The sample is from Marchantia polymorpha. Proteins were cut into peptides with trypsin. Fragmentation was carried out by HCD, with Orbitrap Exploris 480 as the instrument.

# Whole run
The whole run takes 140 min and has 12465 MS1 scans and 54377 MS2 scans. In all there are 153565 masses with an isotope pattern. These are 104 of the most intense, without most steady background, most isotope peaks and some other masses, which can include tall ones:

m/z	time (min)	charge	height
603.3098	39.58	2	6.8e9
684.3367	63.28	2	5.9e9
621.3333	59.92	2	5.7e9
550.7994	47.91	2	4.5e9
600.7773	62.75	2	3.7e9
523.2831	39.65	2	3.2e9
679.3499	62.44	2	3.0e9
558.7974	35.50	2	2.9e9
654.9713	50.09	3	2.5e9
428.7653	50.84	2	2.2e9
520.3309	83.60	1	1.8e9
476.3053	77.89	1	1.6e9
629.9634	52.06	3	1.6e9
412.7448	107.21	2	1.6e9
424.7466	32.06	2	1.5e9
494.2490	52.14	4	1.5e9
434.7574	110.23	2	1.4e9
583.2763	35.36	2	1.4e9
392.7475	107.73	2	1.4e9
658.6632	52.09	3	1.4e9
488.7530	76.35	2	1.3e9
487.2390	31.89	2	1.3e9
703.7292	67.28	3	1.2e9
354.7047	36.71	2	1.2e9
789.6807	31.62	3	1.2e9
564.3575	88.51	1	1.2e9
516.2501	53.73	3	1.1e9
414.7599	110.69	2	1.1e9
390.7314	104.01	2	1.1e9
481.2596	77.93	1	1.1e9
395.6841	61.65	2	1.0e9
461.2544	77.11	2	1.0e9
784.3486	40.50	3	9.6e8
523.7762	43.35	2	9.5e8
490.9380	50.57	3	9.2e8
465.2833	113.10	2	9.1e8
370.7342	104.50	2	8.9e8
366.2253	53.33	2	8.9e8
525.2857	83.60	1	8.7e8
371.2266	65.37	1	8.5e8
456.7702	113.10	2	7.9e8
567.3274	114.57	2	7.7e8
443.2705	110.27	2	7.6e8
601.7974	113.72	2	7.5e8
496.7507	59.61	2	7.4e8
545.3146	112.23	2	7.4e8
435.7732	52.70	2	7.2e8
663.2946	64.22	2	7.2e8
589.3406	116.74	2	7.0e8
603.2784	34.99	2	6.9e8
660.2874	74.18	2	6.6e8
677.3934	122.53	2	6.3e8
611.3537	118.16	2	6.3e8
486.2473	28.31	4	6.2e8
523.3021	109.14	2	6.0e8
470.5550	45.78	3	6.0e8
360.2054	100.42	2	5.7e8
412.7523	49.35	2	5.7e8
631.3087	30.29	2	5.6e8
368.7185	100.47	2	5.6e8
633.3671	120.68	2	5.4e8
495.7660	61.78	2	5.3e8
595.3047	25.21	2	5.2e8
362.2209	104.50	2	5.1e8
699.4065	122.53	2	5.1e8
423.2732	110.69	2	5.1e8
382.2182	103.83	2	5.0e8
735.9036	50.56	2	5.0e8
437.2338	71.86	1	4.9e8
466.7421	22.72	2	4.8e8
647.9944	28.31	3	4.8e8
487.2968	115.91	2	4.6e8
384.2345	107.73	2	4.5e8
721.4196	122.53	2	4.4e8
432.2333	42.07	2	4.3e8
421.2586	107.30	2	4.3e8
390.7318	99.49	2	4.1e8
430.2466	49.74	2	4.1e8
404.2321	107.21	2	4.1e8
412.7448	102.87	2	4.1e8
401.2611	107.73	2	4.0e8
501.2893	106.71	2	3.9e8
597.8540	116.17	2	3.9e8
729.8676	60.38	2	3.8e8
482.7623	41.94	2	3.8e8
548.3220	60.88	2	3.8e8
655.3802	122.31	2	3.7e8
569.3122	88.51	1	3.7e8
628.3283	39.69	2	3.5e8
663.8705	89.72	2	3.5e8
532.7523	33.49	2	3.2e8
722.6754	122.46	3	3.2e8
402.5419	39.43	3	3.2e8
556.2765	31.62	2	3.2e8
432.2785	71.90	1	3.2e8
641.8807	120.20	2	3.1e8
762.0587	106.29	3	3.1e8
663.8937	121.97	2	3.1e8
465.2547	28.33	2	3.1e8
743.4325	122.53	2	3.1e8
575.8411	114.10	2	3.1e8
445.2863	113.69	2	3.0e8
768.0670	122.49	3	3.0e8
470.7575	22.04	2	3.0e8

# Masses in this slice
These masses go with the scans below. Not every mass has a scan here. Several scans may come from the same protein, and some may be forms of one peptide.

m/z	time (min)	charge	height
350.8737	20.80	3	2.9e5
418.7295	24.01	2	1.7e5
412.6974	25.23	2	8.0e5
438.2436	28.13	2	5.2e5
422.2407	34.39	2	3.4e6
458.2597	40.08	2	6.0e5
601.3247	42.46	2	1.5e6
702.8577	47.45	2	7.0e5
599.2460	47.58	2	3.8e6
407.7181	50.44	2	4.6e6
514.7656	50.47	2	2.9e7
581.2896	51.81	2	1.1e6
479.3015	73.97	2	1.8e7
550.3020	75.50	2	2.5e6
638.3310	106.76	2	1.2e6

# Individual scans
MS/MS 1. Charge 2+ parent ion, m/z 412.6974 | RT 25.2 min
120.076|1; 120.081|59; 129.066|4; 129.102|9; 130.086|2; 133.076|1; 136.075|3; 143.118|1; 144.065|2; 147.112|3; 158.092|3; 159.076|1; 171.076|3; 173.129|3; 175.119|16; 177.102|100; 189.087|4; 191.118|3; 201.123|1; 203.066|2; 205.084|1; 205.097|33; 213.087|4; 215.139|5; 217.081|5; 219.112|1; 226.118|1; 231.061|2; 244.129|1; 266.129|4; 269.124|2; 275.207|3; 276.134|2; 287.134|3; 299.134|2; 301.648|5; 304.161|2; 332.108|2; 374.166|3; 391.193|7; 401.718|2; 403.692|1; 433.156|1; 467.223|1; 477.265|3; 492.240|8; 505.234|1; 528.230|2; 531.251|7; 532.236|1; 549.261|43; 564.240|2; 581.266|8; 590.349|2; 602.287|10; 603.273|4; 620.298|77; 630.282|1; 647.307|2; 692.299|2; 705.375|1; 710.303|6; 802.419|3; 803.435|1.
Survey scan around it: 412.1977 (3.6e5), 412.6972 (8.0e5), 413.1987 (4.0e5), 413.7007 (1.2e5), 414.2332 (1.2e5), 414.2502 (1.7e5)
Proposed peptide: GFAGTSER (prob. 99%)
Source protein: SKI-interacting protein SKIP SNW domain-containing protein (AXG93_2587s1430, A0A176WQM2)
Ion assignments:
| m/z | ion |
|---|---|
| 175.12 | y1 |
| 304.16 | y2 |
| 391.19 | y3 |
| 492.24 | y4 |
| 549.26 | y5 |
| 620.30 | y6 |
| 205.10 | b2 |
| 276.13 | b3 |
| 158.09 | y1-NH3 |
| 287.13 | y2-NH3 |
| 374.17 | y3-NH3 |
| 531.25 | y5-H2O |
| 532.24 | y5-NH3 |
| 266.13 | y5-H2O++ |
| 602.29 | y6-H2O |
| 603.27 | y6-NH3 |
| 301.65 | y6-H2O++ |
| 177.10 | a2 |
| 403.69 | p-H2O++ |
| 129.07 | int(AG) |
| 159.08 | int(GT) |
| 171.08 | int(TS-H2O) |
| 189.09 | int(TS) |
| 191.12 | int(FA-CO) |
| 217.08 | int(SE) |
| 219.11 | int(FA) |
| 120.08 | imm(F) |

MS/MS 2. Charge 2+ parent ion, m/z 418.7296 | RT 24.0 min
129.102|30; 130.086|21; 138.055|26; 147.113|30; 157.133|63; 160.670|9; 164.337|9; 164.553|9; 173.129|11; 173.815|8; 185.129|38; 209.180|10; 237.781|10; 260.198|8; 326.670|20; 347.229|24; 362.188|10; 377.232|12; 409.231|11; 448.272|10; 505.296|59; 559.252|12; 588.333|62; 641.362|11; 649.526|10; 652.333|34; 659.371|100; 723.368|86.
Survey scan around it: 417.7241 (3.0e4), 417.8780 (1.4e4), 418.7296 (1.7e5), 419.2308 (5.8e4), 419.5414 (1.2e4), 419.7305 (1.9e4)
Proposed peptide: LAM(+15.99)TGSIK (prob. 95%)
Source protein: Cysteine synthase (AXG93_1913s1090, A0A176WIG9)
Ion assignments:
| m/z | ion |
|---|---|
| 147.11 | y1 |
| 260.20 | y2 |
| 347.23 | y3 |
| 505.30 | y5 |
| 652.33 | y6 |
| 326.67 | y6++ |
| 723.37 | y7 |
| 362.19 | y7++ |
| 185.13 | b2 |
| 129.10 | y1-H2O |
| 130.09 | y1-NH3 |
| 588.33 | y6-CH4SO |
| 659.37 | y7-CH4SO |
| 559.25 | b6-H2O |
| 157.13 | a2 |

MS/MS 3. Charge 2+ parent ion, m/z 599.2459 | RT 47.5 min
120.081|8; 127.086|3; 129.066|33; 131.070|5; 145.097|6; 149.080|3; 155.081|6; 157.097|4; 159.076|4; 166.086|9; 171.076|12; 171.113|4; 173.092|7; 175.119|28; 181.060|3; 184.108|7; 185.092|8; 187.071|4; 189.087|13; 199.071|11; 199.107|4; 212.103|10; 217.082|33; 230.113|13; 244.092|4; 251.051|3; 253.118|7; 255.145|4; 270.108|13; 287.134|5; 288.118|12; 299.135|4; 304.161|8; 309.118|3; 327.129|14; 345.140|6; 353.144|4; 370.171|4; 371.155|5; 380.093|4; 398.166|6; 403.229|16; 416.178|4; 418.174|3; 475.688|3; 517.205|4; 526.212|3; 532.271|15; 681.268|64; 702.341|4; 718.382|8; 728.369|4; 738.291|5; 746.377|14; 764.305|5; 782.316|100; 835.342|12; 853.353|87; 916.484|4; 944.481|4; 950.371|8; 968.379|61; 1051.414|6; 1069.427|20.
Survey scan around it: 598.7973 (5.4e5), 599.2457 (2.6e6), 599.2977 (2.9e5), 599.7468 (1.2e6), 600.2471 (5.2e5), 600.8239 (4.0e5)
Proposed peptide: GATDATC(+45.99)EVER (prob. 99%)
Source protein: Plasma membrane ATPase (Mp_3g12390, A0AAF6B024)
Ion assignments:
| m/z | ion |
|---|---|
| 175.12 | y1 |
| 304.16 | y2 |
| 403.23 | y3 |
| 532.27 | y4 |
| 681.27 | y5 |
| 782.32 | y6 |
| 853.35 | y7 |
| 968.38 | y8 |
| 1069.43 | y9 |
| 129.07 | b2 |
| 230.11 | b3 |
| 345.14 | b4 |
| 416.18 | b5 |
| 287.13 | y2-NH3 |
| 764.31 | y6-H2O |
| 835.34 | y7-H2O |
| 418.17 | y7-H2O++ |
| 950.37 | y8-H2O |
| 475.69 | y8-H2O++ |
| 1051.41 | y9-H2O |
| 526.21 | y9-H2O++ |
| 212.10 | b3-H2O |
| 327.13 | b4-H2O |
| 398.17 | b5-H2O |
| 145.10 | int(AT-CO) |
| 155.08 | int(AT-H2O) |
| 159.08 | int(DA-CO) |
| 173.09 | int(AT) |
| 187.07 | int(DA) |
| 189.09 | int(TD-CO) |
| 199.07 | int(TD-H2O) |
| 217.08 | int(TD) |
| 251.05 | int(TC(+45.99)) |
| 270.11 | int(ATD-H2O) |
| 288.12 | int(ATD) |
| 380.09 | int(TC(+45.99)E) |

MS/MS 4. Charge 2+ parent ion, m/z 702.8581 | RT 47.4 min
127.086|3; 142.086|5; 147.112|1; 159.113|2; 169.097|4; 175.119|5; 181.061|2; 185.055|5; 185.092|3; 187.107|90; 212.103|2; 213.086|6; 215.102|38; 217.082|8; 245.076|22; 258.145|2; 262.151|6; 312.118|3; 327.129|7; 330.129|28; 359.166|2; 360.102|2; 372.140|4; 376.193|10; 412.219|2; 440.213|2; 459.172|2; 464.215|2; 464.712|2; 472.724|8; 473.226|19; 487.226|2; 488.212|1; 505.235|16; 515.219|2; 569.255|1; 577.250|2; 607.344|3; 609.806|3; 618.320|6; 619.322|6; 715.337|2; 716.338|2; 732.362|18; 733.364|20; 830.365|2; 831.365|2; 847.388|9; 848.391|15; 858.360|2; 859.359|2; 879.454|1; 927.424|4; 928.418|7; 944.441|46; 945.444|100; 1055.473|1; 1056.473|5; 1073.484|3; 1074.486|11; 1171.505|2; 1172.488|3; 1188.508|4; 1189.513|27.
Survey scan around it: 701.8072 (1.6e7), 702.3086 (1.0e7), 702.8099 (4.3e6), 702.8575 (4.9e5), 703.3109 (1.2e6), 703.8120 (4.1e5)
Proposed peptide: SVPNQNSAPSYIK (prob. 90%)
Source protein: SKI-interacting protein SKIP SNW domain-containing protein (AXG93_2587s1430, A0A176WQM2)
Ion assignments:
| m/z | ion |
|---|---|
| 147.11 | y1 |
| 607.34 | y5 |
| 879.45 | y8 |
| 609.81 | y11++ |
| 187.11 | b2 |
| 169.10 | b2-H2O |
| 159.11 | a2 |
Likely also present: DVDEPDNIENSR [z=2] - y1 175.12, b2 215.10, y2 262.15, b3 330.13, y3 376.19, b4 459.17, y4 505.24, y5 618.32, y6 732.36, y7 847.39, y8 944.44, y9 1073.48, y10 1188.51

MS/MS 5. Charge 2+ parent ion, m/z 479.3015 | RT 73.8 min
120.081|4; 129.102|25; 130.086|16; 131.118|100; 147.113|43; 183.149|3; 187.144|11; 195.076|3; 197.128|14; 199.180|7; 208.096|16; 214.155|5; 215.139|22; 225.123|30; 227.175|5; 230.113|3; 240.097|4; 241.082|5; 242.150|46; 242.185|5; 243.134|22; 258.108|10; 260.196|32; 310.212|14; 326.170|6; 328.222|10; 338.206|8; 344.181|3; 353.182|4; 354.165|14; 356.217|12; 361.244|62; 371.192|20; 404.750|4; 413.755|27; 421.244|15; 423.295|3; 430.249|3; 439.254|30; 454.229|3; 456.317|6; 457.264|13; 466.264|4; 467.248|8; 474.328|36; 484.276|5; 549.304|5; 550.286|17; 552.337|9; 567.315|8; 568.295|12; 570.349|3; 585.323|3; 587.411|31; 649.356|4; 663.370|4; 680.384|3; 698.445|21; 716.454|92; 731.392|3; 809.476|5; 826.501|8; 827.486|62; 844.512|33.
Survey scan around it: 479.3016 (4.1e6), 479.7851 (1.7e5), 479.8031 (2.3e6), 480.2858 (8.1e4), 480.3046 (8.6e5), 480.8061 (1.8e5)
Proposed peptide: LQELLTLK (prob. 99%)
Source protein: Plasma membrane ATPase (Mp_3g12390, A0AAF6B024)
Ion assignments:
| m/z | ion |
|---|---|
| 147.11 | y1 |
| 260.20 | y2 |
| 361.24 | y3 |
| 474.33 | y4 |
| 587.41 | y5 |
| 716.45 | y6 |
| 844.51 | y7 |
| 242.15 | b2 |
| 371.19 | b3 |
| 484.28 | b4 |
| 129.10 | y1-H2O |
| 130.09 | y1-NH3 |
| 242.19 | y2-H2O |
| 456.32 | y4-H2O |
| 698.45 | y6-H2O |
| 826.50 | y7-H2O |
| 827.49 | y7-NH3 |
| 413.76 | y7-H2O++ |
| 225.12 | b2-NH3 |
| 353.18 | b3-H2O |
| 354.17 | b3-NH3 |
| 466.26 | b4-H2O |
| 467.25 | b4-NH3 |
| 214.16 | a2 |
| 187.14 | int(LT-CO) |
| 197.13 | int(LT-H2O) |
| 199.18 | int(LL-CO) |
| 215.14 | int(LT) |
| 227.18 | int(LL) |
| 230.11 | int(QE-CO) |
| 240.10 | int(QE-H2O) |
| 243.13 | int(EL) |
| 258.11 | int(QE) |
| 310.21 | int(LLT-H2O) |
| 328.22 | int(LLT) |
| 338.21 | int(ELL-H2O) |
| 356.22 | int(ELL) |
| 457.26 | int(ELLT) |

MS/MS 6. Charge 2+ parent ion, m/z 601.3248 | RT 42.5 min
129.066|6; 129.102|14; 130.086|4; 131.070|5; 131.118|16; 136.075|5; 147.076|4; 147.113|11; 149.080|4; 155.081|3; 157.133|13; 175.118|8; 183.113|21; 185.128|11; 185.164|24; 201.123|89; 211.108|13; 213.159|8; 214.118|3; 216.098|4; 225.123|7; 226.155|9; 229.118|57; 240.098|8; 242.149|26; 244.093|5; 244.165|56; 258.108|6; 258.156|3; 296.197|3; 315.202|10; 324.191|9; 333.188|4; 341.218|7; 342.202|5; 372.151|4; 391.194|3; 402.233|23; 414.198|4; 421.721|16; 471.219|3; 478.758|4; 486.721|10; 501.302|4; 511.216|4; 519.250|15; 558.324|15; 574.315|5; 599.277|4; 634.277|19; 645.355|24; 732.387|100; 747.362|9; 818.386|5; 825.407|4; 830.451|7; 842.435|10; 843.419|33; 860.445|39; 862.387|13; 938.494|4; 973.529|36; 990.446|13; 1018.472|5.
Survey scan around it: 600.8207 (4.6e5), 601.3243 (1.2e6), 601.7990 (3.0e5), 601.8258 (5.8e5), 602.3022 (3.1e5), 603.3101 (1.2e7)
Proposed peptide: EVLQSSGVSAPK (prob. 99%)
Source protein: PH domain-containing protein (AXG93_829s1100, A0A176W255)
Ion assignments:
| m/z | ion |
|---|---|
| 147.11 | y1 |
| 244.17 | y2 |
| 315.20 | y3 |
| 402.23 | y4 |
| 501.30 | y5 |
| 558.32 | y6 |
| 645.36 | y7 |
| 732.39 | y8 |
| 860.45 | y9 |
| 973.53 | y10 |
| 229.12 | b2 |
| 342.20 | b3 |
| 129.10 | y1-H2O |
| 130.09 | y1-NH3 |
| 226.16 | y2-H2O |
| 842.44 | y9-H2O |
| 843.42 | y9-NH3 |
| 421.72 | y9-H2O++ |
| 478.76 | y10-NH3++ |
| 211.11 | b2-H2O |
| 324.19 | b3-H2O |
| 201.12 | a2 |
| 185.16 | int(VL-CO) |
| 213.16 | int(VL) |
| 216.10 | int(QS) |
| 242.15 | int(LQ) |
| 341.22 | int(VLQ) |

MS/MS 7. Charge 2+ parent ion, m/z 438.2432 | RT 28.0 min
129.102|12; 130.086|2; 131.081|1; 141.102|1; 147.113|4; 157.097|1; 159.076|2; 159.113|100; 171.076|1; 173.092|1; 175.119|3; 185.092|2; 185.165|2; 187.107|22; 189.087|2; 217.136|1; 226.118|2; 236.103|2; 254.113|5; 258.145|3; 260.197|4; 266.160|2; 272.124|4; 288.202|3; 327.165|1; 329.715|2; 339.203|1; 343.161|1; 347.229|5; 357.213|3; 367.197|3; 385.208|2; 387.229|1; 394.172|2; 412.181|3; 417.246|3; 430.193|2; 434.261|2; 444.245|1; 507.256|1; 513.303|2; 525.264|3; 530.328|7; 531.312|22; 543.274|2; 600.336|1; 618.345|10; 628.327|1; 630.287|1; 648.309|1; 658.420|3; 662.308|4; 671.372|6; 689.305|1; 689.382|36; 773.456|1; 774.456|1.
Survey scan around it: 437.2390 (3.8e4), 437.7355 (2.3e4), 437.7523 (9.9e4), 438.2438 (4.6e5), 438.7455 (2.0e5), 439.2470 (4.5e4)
Proposed peptide: SVASPSSIK (prob. 99%)
Source protein: TBC1 domain family member 15 (Mp_6g20270, A0AAF6BU42)
Ion assignments:
| m/z | ion |
|---|---|
| 147.11 | y1 |
| 260.20 | y2 |
| 347.23 | y3 |
| 434.26 | y4 |
| 531.31 | y5 |
| 266.16 | y5++ |
| 618.35 | y6 |
| 689.38 | y7 |
| 187.11 | b2 |
| 258.15 | b3 |
| 129.10 | y1-H2O |
| 130.09 | y1-NH3 |
| 513.30 | y5-H2O |
| 600.34 | y6-H2O |
| 671.37 | y7-H2O |
| 327.17 | b4-H2O |
| 159.11 | a2 |
| 131.08 | int(AS-CO) |
| 157.10 | int(SP-CO) |
| 159.08 | int(AS) |
| 185.09 | int(SP) |
| 254.11 | int(SPS-H2O) |
| 272.12 | int(SPS) |
| 343.16 | int(ASPS) |
| 385.21 | int(PSSI) |

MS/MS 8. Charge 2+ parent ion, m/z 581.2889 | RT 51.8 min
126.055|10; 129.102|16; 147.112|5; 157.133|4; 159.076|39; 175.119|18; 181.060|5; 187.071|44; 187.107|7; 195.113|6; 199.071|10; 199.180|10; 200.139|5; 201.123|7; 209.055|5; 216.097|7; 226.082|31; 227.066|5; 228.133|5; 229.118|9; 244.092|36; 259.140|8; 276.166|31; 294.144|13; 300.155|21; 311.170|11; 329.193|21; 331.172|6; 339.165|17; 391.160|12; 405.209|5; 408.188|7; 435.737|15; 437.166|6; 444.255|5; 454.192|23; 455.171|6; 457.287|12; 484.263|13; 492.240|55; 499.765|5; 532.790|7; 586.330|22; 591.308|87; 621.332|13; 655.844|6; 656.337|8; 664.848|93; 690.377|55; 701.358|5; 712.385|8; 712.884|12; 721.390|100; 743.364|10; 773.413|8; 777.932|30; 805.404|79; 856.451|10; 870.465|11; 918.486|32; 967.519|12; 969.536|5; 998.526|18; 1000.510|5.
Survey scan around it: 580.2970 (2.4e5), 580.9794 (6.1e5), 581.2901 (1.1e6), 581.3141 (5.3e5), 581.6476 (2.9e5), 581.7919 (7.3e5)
Proposed peptide: ENLDVVSETR (prob. 99%)
Source protein: PH domain-containing protein (AXG93_829s1100, A0A176W255)
Ion assignments:
| m/z | ion |
|---|---|
| 175.12 | y1 |
| 276.17 | y2 |
| 405.21 | y3 |
| 492.24 | y4 |
| 591.31 | y5 |
| 690.38 | y6 |
| 805.40 | y7 |
| 918.49 | y8 |
| 244.09 | b2 |
| 259.14 | y2-NH3 |
| 226.08 | b2-H2O |
| 227.07 | b2-NH3 |
| 339.17 | b3-H2O |
| 454.19 | b4-H2O |
| 455.17 | b4-NH3 |
| 216.10 | a2 |
| 187.11 | int(VS) |
| 200.14 | int(NL-CO) |
| 201.12 | int(LD-CO) |
| 228.13 | int(NL) |
| 229.12 | int(LD) |
Likely also present: DALLSSRPSLDEKPGR [z=3] - b2 187.07, b3 300.16, y3 329.19, y4 457.29, y5 586.33, y6 701.36, y9 998.53

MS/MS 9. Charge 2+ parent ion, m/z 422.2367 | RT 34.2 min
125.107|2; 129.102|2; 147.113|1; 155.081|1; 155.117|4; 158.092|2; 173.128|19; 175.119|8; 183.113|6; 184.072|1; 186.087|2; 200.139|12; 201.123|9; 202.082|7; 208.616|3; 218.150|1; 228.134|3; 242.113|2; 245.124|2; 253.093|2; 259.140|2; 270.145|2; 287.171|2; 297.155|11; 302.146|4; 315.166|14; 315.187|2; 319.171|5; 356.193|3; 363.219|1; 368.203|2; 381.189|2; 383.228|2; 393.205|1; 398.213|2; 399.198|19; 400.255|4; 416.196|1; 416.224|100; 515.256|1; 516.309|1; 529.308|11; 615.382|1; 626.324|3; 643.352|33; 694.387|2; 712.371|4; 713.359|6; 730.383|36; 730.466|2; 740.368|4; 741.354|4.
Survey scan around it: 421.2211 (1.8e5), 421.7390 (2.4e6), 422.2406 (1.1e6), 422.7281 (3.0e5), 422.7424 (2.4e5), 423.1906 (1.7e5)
Proposed peptide: LSNIPGSR (prob. 99%)
Source protein: CRM domain-containing protein (Mp_3g06280, A0AAF6AXZ3)
Ion assignments:
| m/z | ion |
|---|---|
| 175.12 | y1 |
| 319.17 | y3 |
| 416.22 | y4 |
| 208.62 | y4++ |
| 529.31 | y5 |
| 643.35 | y6 |
| 730.38 | y7 |
| 201.12 | b2 |
| 315.17 | b3 |
| 158.09 | y1-NH3 |
| 245.12 | y2-NH3 |
| 302.15 | y3-NH3 |
| 398.21 | y4-H2O |
| 399.20 | y4-NH3 |
| 626.32 | y6-NH3 |
| 712.37 | y7-H2O |
| 713.36 | y7-NH3 |
| 183.11 | b2-H2O |
| 297.16 | b3-H2O |
| 173.13 | a2 |
| 287.17 | a3 |
| 155.08 | int(PG) |
| 184.07 | int(SN-H2O) |
| 200.14 | int(NI-CO) |
| 202.08 | int(SN) |
| 228.13 | int(NI) |
| 242.11 | int(PGS) |

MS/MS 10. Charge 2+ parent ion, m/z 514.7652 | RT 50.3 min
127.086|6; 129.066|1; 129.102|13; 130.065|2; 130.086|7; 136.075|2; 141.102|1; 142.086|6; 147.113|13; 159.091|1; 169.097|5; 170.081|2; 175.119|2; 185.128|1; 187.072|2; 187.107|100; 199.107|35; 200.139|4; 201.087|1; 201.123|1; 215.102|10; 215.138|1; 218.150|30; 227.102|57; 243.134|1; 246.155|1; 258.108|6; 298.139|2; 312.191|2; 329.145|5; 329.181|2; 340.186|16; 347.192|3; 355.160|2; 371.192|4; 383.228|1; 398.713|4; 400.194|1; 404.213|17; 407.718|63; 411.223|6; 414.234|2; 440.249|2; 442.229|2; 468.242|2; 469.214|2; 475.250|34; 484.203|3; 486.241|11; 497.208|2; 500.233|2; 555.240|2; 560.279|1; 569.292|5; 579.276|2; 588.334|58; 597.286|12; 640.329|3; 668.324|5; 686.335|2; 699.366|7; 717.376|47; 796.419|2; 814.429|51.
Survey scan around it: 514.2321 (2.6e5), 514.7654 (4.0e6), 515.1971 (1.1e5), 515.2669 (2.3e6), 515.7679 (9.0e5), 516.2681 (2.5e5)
Proposed peptide: DVPELAGEAK (prob. 50%); DVPEIAGEAK (prob. 50%)
The sequence fits with Ile and with Leu.
Source protein: Plasma membrane ATPase (Mp_3g12390, A0AAF6B024)
Ion assignments under the best match:
| m/z | ion |
|---|---|
| 147.11 | y1 |
| 218.15 | y2 |
| 347.19 | y3 |
| 404.21 | y4 |
| 475.25 | y5 |
| 588.33 | y6 |
| 717.38 | y7 |
| 814.43 | y8 |
| 407.72 | y8++ |
| 215.10 | b2 |
| 129.10 | y1-H2O |
| 130.09 | y1-NH3 |
| 200.14 | y2-H2O |
| 201.12 | y2-NH3 |
| 329.18 | y3-H2O |
| 699.37 | y7-H2O |
| 796.42 | y8-H2O |
| 398.71 | y8-H2O++ |
| 187.11 | a2 |
| 129.07 | int(AG) |
| 185.13 | int(LA) |
| 187.07 | int(GE) |
| 199.11 | int(PE-CO) |
| 201.09 | int(EA) |
| 215.14 | int(EL-CO) |
| 227.10 | int(PE) |
| 243.13 | int(EL) |
| 258.11 | int(AGE) |
| 329.15 | int(AGEA) |
| 340.19 | int(PEL) |
| 371.19 | int(ELAG) |
| 411.22 | int(PELA) |
| 468.24 | int(PELAG) |
| 597.29 | int(PELAGE) |

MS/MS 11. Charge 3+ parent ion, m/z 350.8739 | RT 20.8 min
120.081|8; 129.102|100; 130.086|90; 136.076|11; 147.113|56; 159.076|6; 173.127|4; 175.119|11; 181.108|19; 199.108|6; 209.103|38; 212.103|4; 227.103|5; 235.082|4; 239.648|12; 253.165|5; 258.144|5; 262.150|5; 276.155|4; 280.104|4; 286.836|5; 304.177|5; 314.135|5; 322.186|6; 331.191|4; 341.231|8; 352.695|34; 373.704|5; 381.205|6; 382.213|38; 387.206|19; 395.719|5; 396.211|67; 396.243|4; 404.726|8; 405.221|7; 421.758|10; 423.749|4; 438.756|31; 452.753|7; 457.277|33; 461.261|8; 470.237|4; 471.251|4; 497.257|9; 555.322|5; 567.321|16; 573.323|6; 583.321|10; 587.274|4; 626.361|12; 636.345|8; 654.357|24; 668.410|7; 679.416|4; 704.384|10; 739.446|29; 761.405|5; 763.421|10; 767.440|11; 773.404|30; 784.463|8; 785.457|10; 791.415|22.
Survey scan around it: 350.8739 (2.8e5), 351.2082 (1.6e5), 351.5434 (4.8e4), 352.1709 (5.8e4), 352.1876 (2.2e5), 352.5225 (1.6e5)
Proposed peptide: HALRPESIK (prob. 99%)
Source protein: RNA helicase (AXG93_3661s1020, A0A176VKJ8)
Ion assignments:
| m/z | ion |
|---|---|
| 147.11 | y1 |
| 573.32 | y5 |
| 421.76 | y7++ |
| 457.28 | y8++ |
| 209.10 | b2 |
| 322.19 | b3 |
| 239.65 | b4++ |
| 704.38 | b6 |
| 352.70 | b6++ |
| 791.42 | b7 |
| 396.21 | b7++ |
| 452.75 | b8++ |
| 129.10 | y1-H2O |
| 130.09 | y1-NH3 |
| 304.18 | b3-H2O |
| 461.26 | b4-NH3 |
| 773.40 | b7-H2O |
| 387.21 | b7-H2O++ |
| 181.11 | a2 |
| 763.42 | a7 |
| 199.11 | int(PE-CO) |
| 227.10 | int(PE) |
| 314.14 | int(PES) |
| 341.23 | int(ALR) |
| 470.24 | int(RPES) |

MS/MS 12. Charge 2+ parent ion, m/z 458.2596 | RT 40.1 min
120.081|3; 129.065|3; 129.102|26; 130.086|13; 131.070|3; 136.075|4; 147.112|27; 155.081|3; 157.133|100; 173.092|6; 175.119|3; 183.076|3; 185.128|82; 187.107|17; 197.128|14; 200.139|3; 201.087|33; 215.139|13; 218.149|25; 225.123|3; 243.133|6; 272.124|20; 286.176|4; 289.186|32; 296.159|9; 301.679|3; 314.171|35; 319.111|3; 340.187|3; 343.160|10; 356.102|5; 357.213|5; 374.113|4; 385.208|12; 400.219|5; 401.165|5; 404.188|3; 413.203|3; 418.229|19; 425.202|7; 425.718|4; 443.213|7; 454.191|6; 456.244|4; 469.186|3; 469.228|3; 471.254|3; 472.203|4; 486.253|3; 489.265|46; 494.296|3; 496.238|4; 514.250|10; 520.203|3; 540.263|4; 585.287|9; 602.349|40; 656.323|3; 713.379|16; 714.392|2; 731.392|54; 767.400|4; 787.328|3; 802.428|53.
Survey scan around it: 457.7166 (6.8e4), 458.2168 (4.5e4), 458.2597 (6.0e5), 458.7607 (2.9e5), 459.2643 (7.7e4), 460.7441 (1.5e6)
Proposed peptide: LAEIAEAAK (prob. 99%)
Source protein: RING-type E3 ubiquitin transferase (Mp_3g09570, A0AAF6AZ32)
Ion assignments:
| m/z | ion |
|---|---|
| 147.11 | y1 |
| 218.15 | y2 |
| 289.19 | y3 |
| 418.23 | y4 |
| 489.27 | y5 |
| 602.35 | y6 |
| 301.68 | y6++ |
| 731.39 | y7 |
| 802.43 | y8 |
| 185.13 | b2 |
| 314.17 | b3 |
| 129.10 | y1-H2O |
| 130.09 | y1-NH3 |
| 200.14 | y2-H2O |
| 400.22 | y4-H2O |
| 471.25 | y5-H2O |
| 713.38 | y7-H2O |
| 296.16 | b3-H2O |
| 157.13 | a2 |
| 286.18 | a3 |
| 173.09 | int(AE-CO) |
| 183.08 | int(AE-H2O) |
| 201.09 | int(AE) |
| 215.14 | int(EI-CO) |
| 225.12 | int(EI-H2O) |
| 243.13 | int(EI) |
| 272.12 | int(AEA) |
| 343.16 | int(AEAA) |
| 385.21 | int(AEIA) |
| 443.21 | int(EIAE) |

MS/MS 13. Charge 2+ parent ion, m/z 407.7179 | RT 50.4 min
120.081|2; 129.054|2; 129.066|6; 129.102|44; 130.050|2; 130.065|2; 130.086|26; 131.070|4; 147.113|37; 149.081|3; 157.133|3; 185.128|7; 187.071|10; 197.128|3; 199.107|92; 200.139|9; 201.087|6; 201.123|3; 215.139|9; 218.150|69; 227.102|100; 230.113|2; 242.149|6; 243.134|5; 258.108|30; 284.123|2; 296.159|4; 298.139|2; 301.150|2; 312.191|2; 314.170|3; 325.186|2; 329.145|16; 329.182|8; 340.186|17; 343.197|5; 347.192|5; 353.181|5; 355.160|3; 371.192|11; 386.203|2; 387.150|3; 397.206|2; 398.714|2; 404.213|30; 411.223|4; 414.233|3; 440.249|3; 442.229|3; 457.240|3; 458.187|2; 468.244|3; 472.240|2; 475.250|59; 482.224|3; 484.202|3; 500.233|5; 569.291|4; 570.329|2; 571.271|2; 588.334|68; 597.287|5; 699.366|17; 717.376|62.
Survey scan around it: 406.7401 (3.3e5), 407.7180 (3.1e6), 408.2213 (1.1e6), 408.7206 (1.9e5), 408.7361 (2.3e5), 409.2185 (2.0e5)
Proposed peptide: PELAGEAK (prob. 50%); PEIAGEAK (prob. 50%)
The sequence fits with Ile and with Leu.
Source protein: Plasma membrane ATPase (Mp_3g12390, A0AAF6B024)
Ion assignments under the best match:
| m/z | ion |
|---|---|
| 147.11 | y1 |
| 218.15 | y2 |
| 347.19 | y3 |
| 404.21 | y4 |
| 475.25 | y5 |
| 588.33 | y6 |
| 717.38 | y7 |
| 227.10 | b2 |
| 340.19 | b3 |
| 411.22 | b4 |
| 468.24 | b5 |
| 597.29 | b6 |
| 129.10 | y1-H2O |
| 130.09 | y1-NH3 |
| 200.14 | y2-H2O |
| 201.12 | y2-NH3 |
| 329.18 | y3-H2O |
| 386.20 | y4-H2O |
| 457.24 | y5-H2O |
| 570.33 | y6-H2O |
| 699.37 | y7-H2O |
| 199.11 | a2 |
| 312.19 | a3 |
| 440.25 | a5 |
| 569.29 | a6 |
| 398.71 | p-H2O++ |
| 129.07 | int(AG) |
| 157.13 | int(LA-CO) |
| 185.13 | int(LA) |
| 187.07 | int(GE) |
| 201.09 | int(EA) |
| 215.14 | int(EL-CO) |
| 242.15 | int(LAG) |
| 243.13 | int(EL) |
| 258.11 | int(AGE) |
| 296.16 | int(ELA-H2O) |
| 314.17 | int(ELA) |
| 329.15 | int(AGEA) |
| 371.19 | int(ELAG) |

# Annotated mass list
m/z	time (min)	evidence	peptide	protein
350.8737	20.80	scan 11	HALRPESIK	RNA helicase (A0A176VKJ8)
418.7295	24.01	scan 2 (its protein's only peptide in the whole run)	LAM(+15.99)TGSIK	Cysteine synthase (A0A176WIG9) (rests on one peptide)
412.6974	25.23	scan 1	GFAGTSER	SKI-interacting protein SKIP SNW domain-containing protein (A0A176WQM2)
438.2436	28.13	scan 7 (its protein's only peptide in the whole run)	SVASPSSIK	TBC1 domain family member 15 (A0AAF6BU42) (rests on one peptide)
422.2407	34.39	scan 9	LSNIPGSR	CRM domain-containing protein (A0AAF6AXZ3)
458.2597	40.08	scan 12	LAEIAEAAK	RING-type E3 ubiquitin transferase (A0AAF6AZ32)
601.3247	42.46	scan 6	EVLQSSGVSAPK	PH domain-containing protein (A0A176W255)
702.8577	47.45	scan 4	SVPNQNSAPSYIK	SKI-interacting protein SKIP SNW domain-containing protein (A0A176WQM2)
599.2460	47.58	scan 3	GATDATC(+45.99)EVER	Plasma membrane ATPase (A0AAF6B024)
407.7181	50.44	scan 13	PELAGEAK (I or L uncertain)	Plasma membrane ATPase (A0AAF6B024)
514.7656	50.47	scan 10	DVPELAGEAK (I or L uncertain)	Plasma membrane ATPase (A0AAF6B024)
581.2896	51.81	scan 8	ENLDVVSETR	PH domain-containing protein (A0A176W255)
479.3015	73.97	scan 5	LQELLTLK	Plasma membrane ATPase (A0AAF6B024)
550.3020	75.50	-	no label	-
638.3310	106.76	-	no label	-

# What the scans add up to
- Scans 1 and 4: 2 peptides of SKI-interacting protein SKIP SNW domain-containing protein (AXG93_2587s1430, A0A176WQM2). These scans cover residues 171-183 and 522-529 of its 611 residues.
- Scans 3, 5, 10 and 13: 4 peptides of Plasma membrane ATPase (Mp_3g12390, A0AAF6B024). These scans cover residues 903-912 and 920-938 of its 952 residues.
- Scans 6 and 8: 2 peptides of PH domain-containing protein (AXG93_829s1100, A0A176W255). These scans cover residues 6-17 and 107-116 of its 602 residues.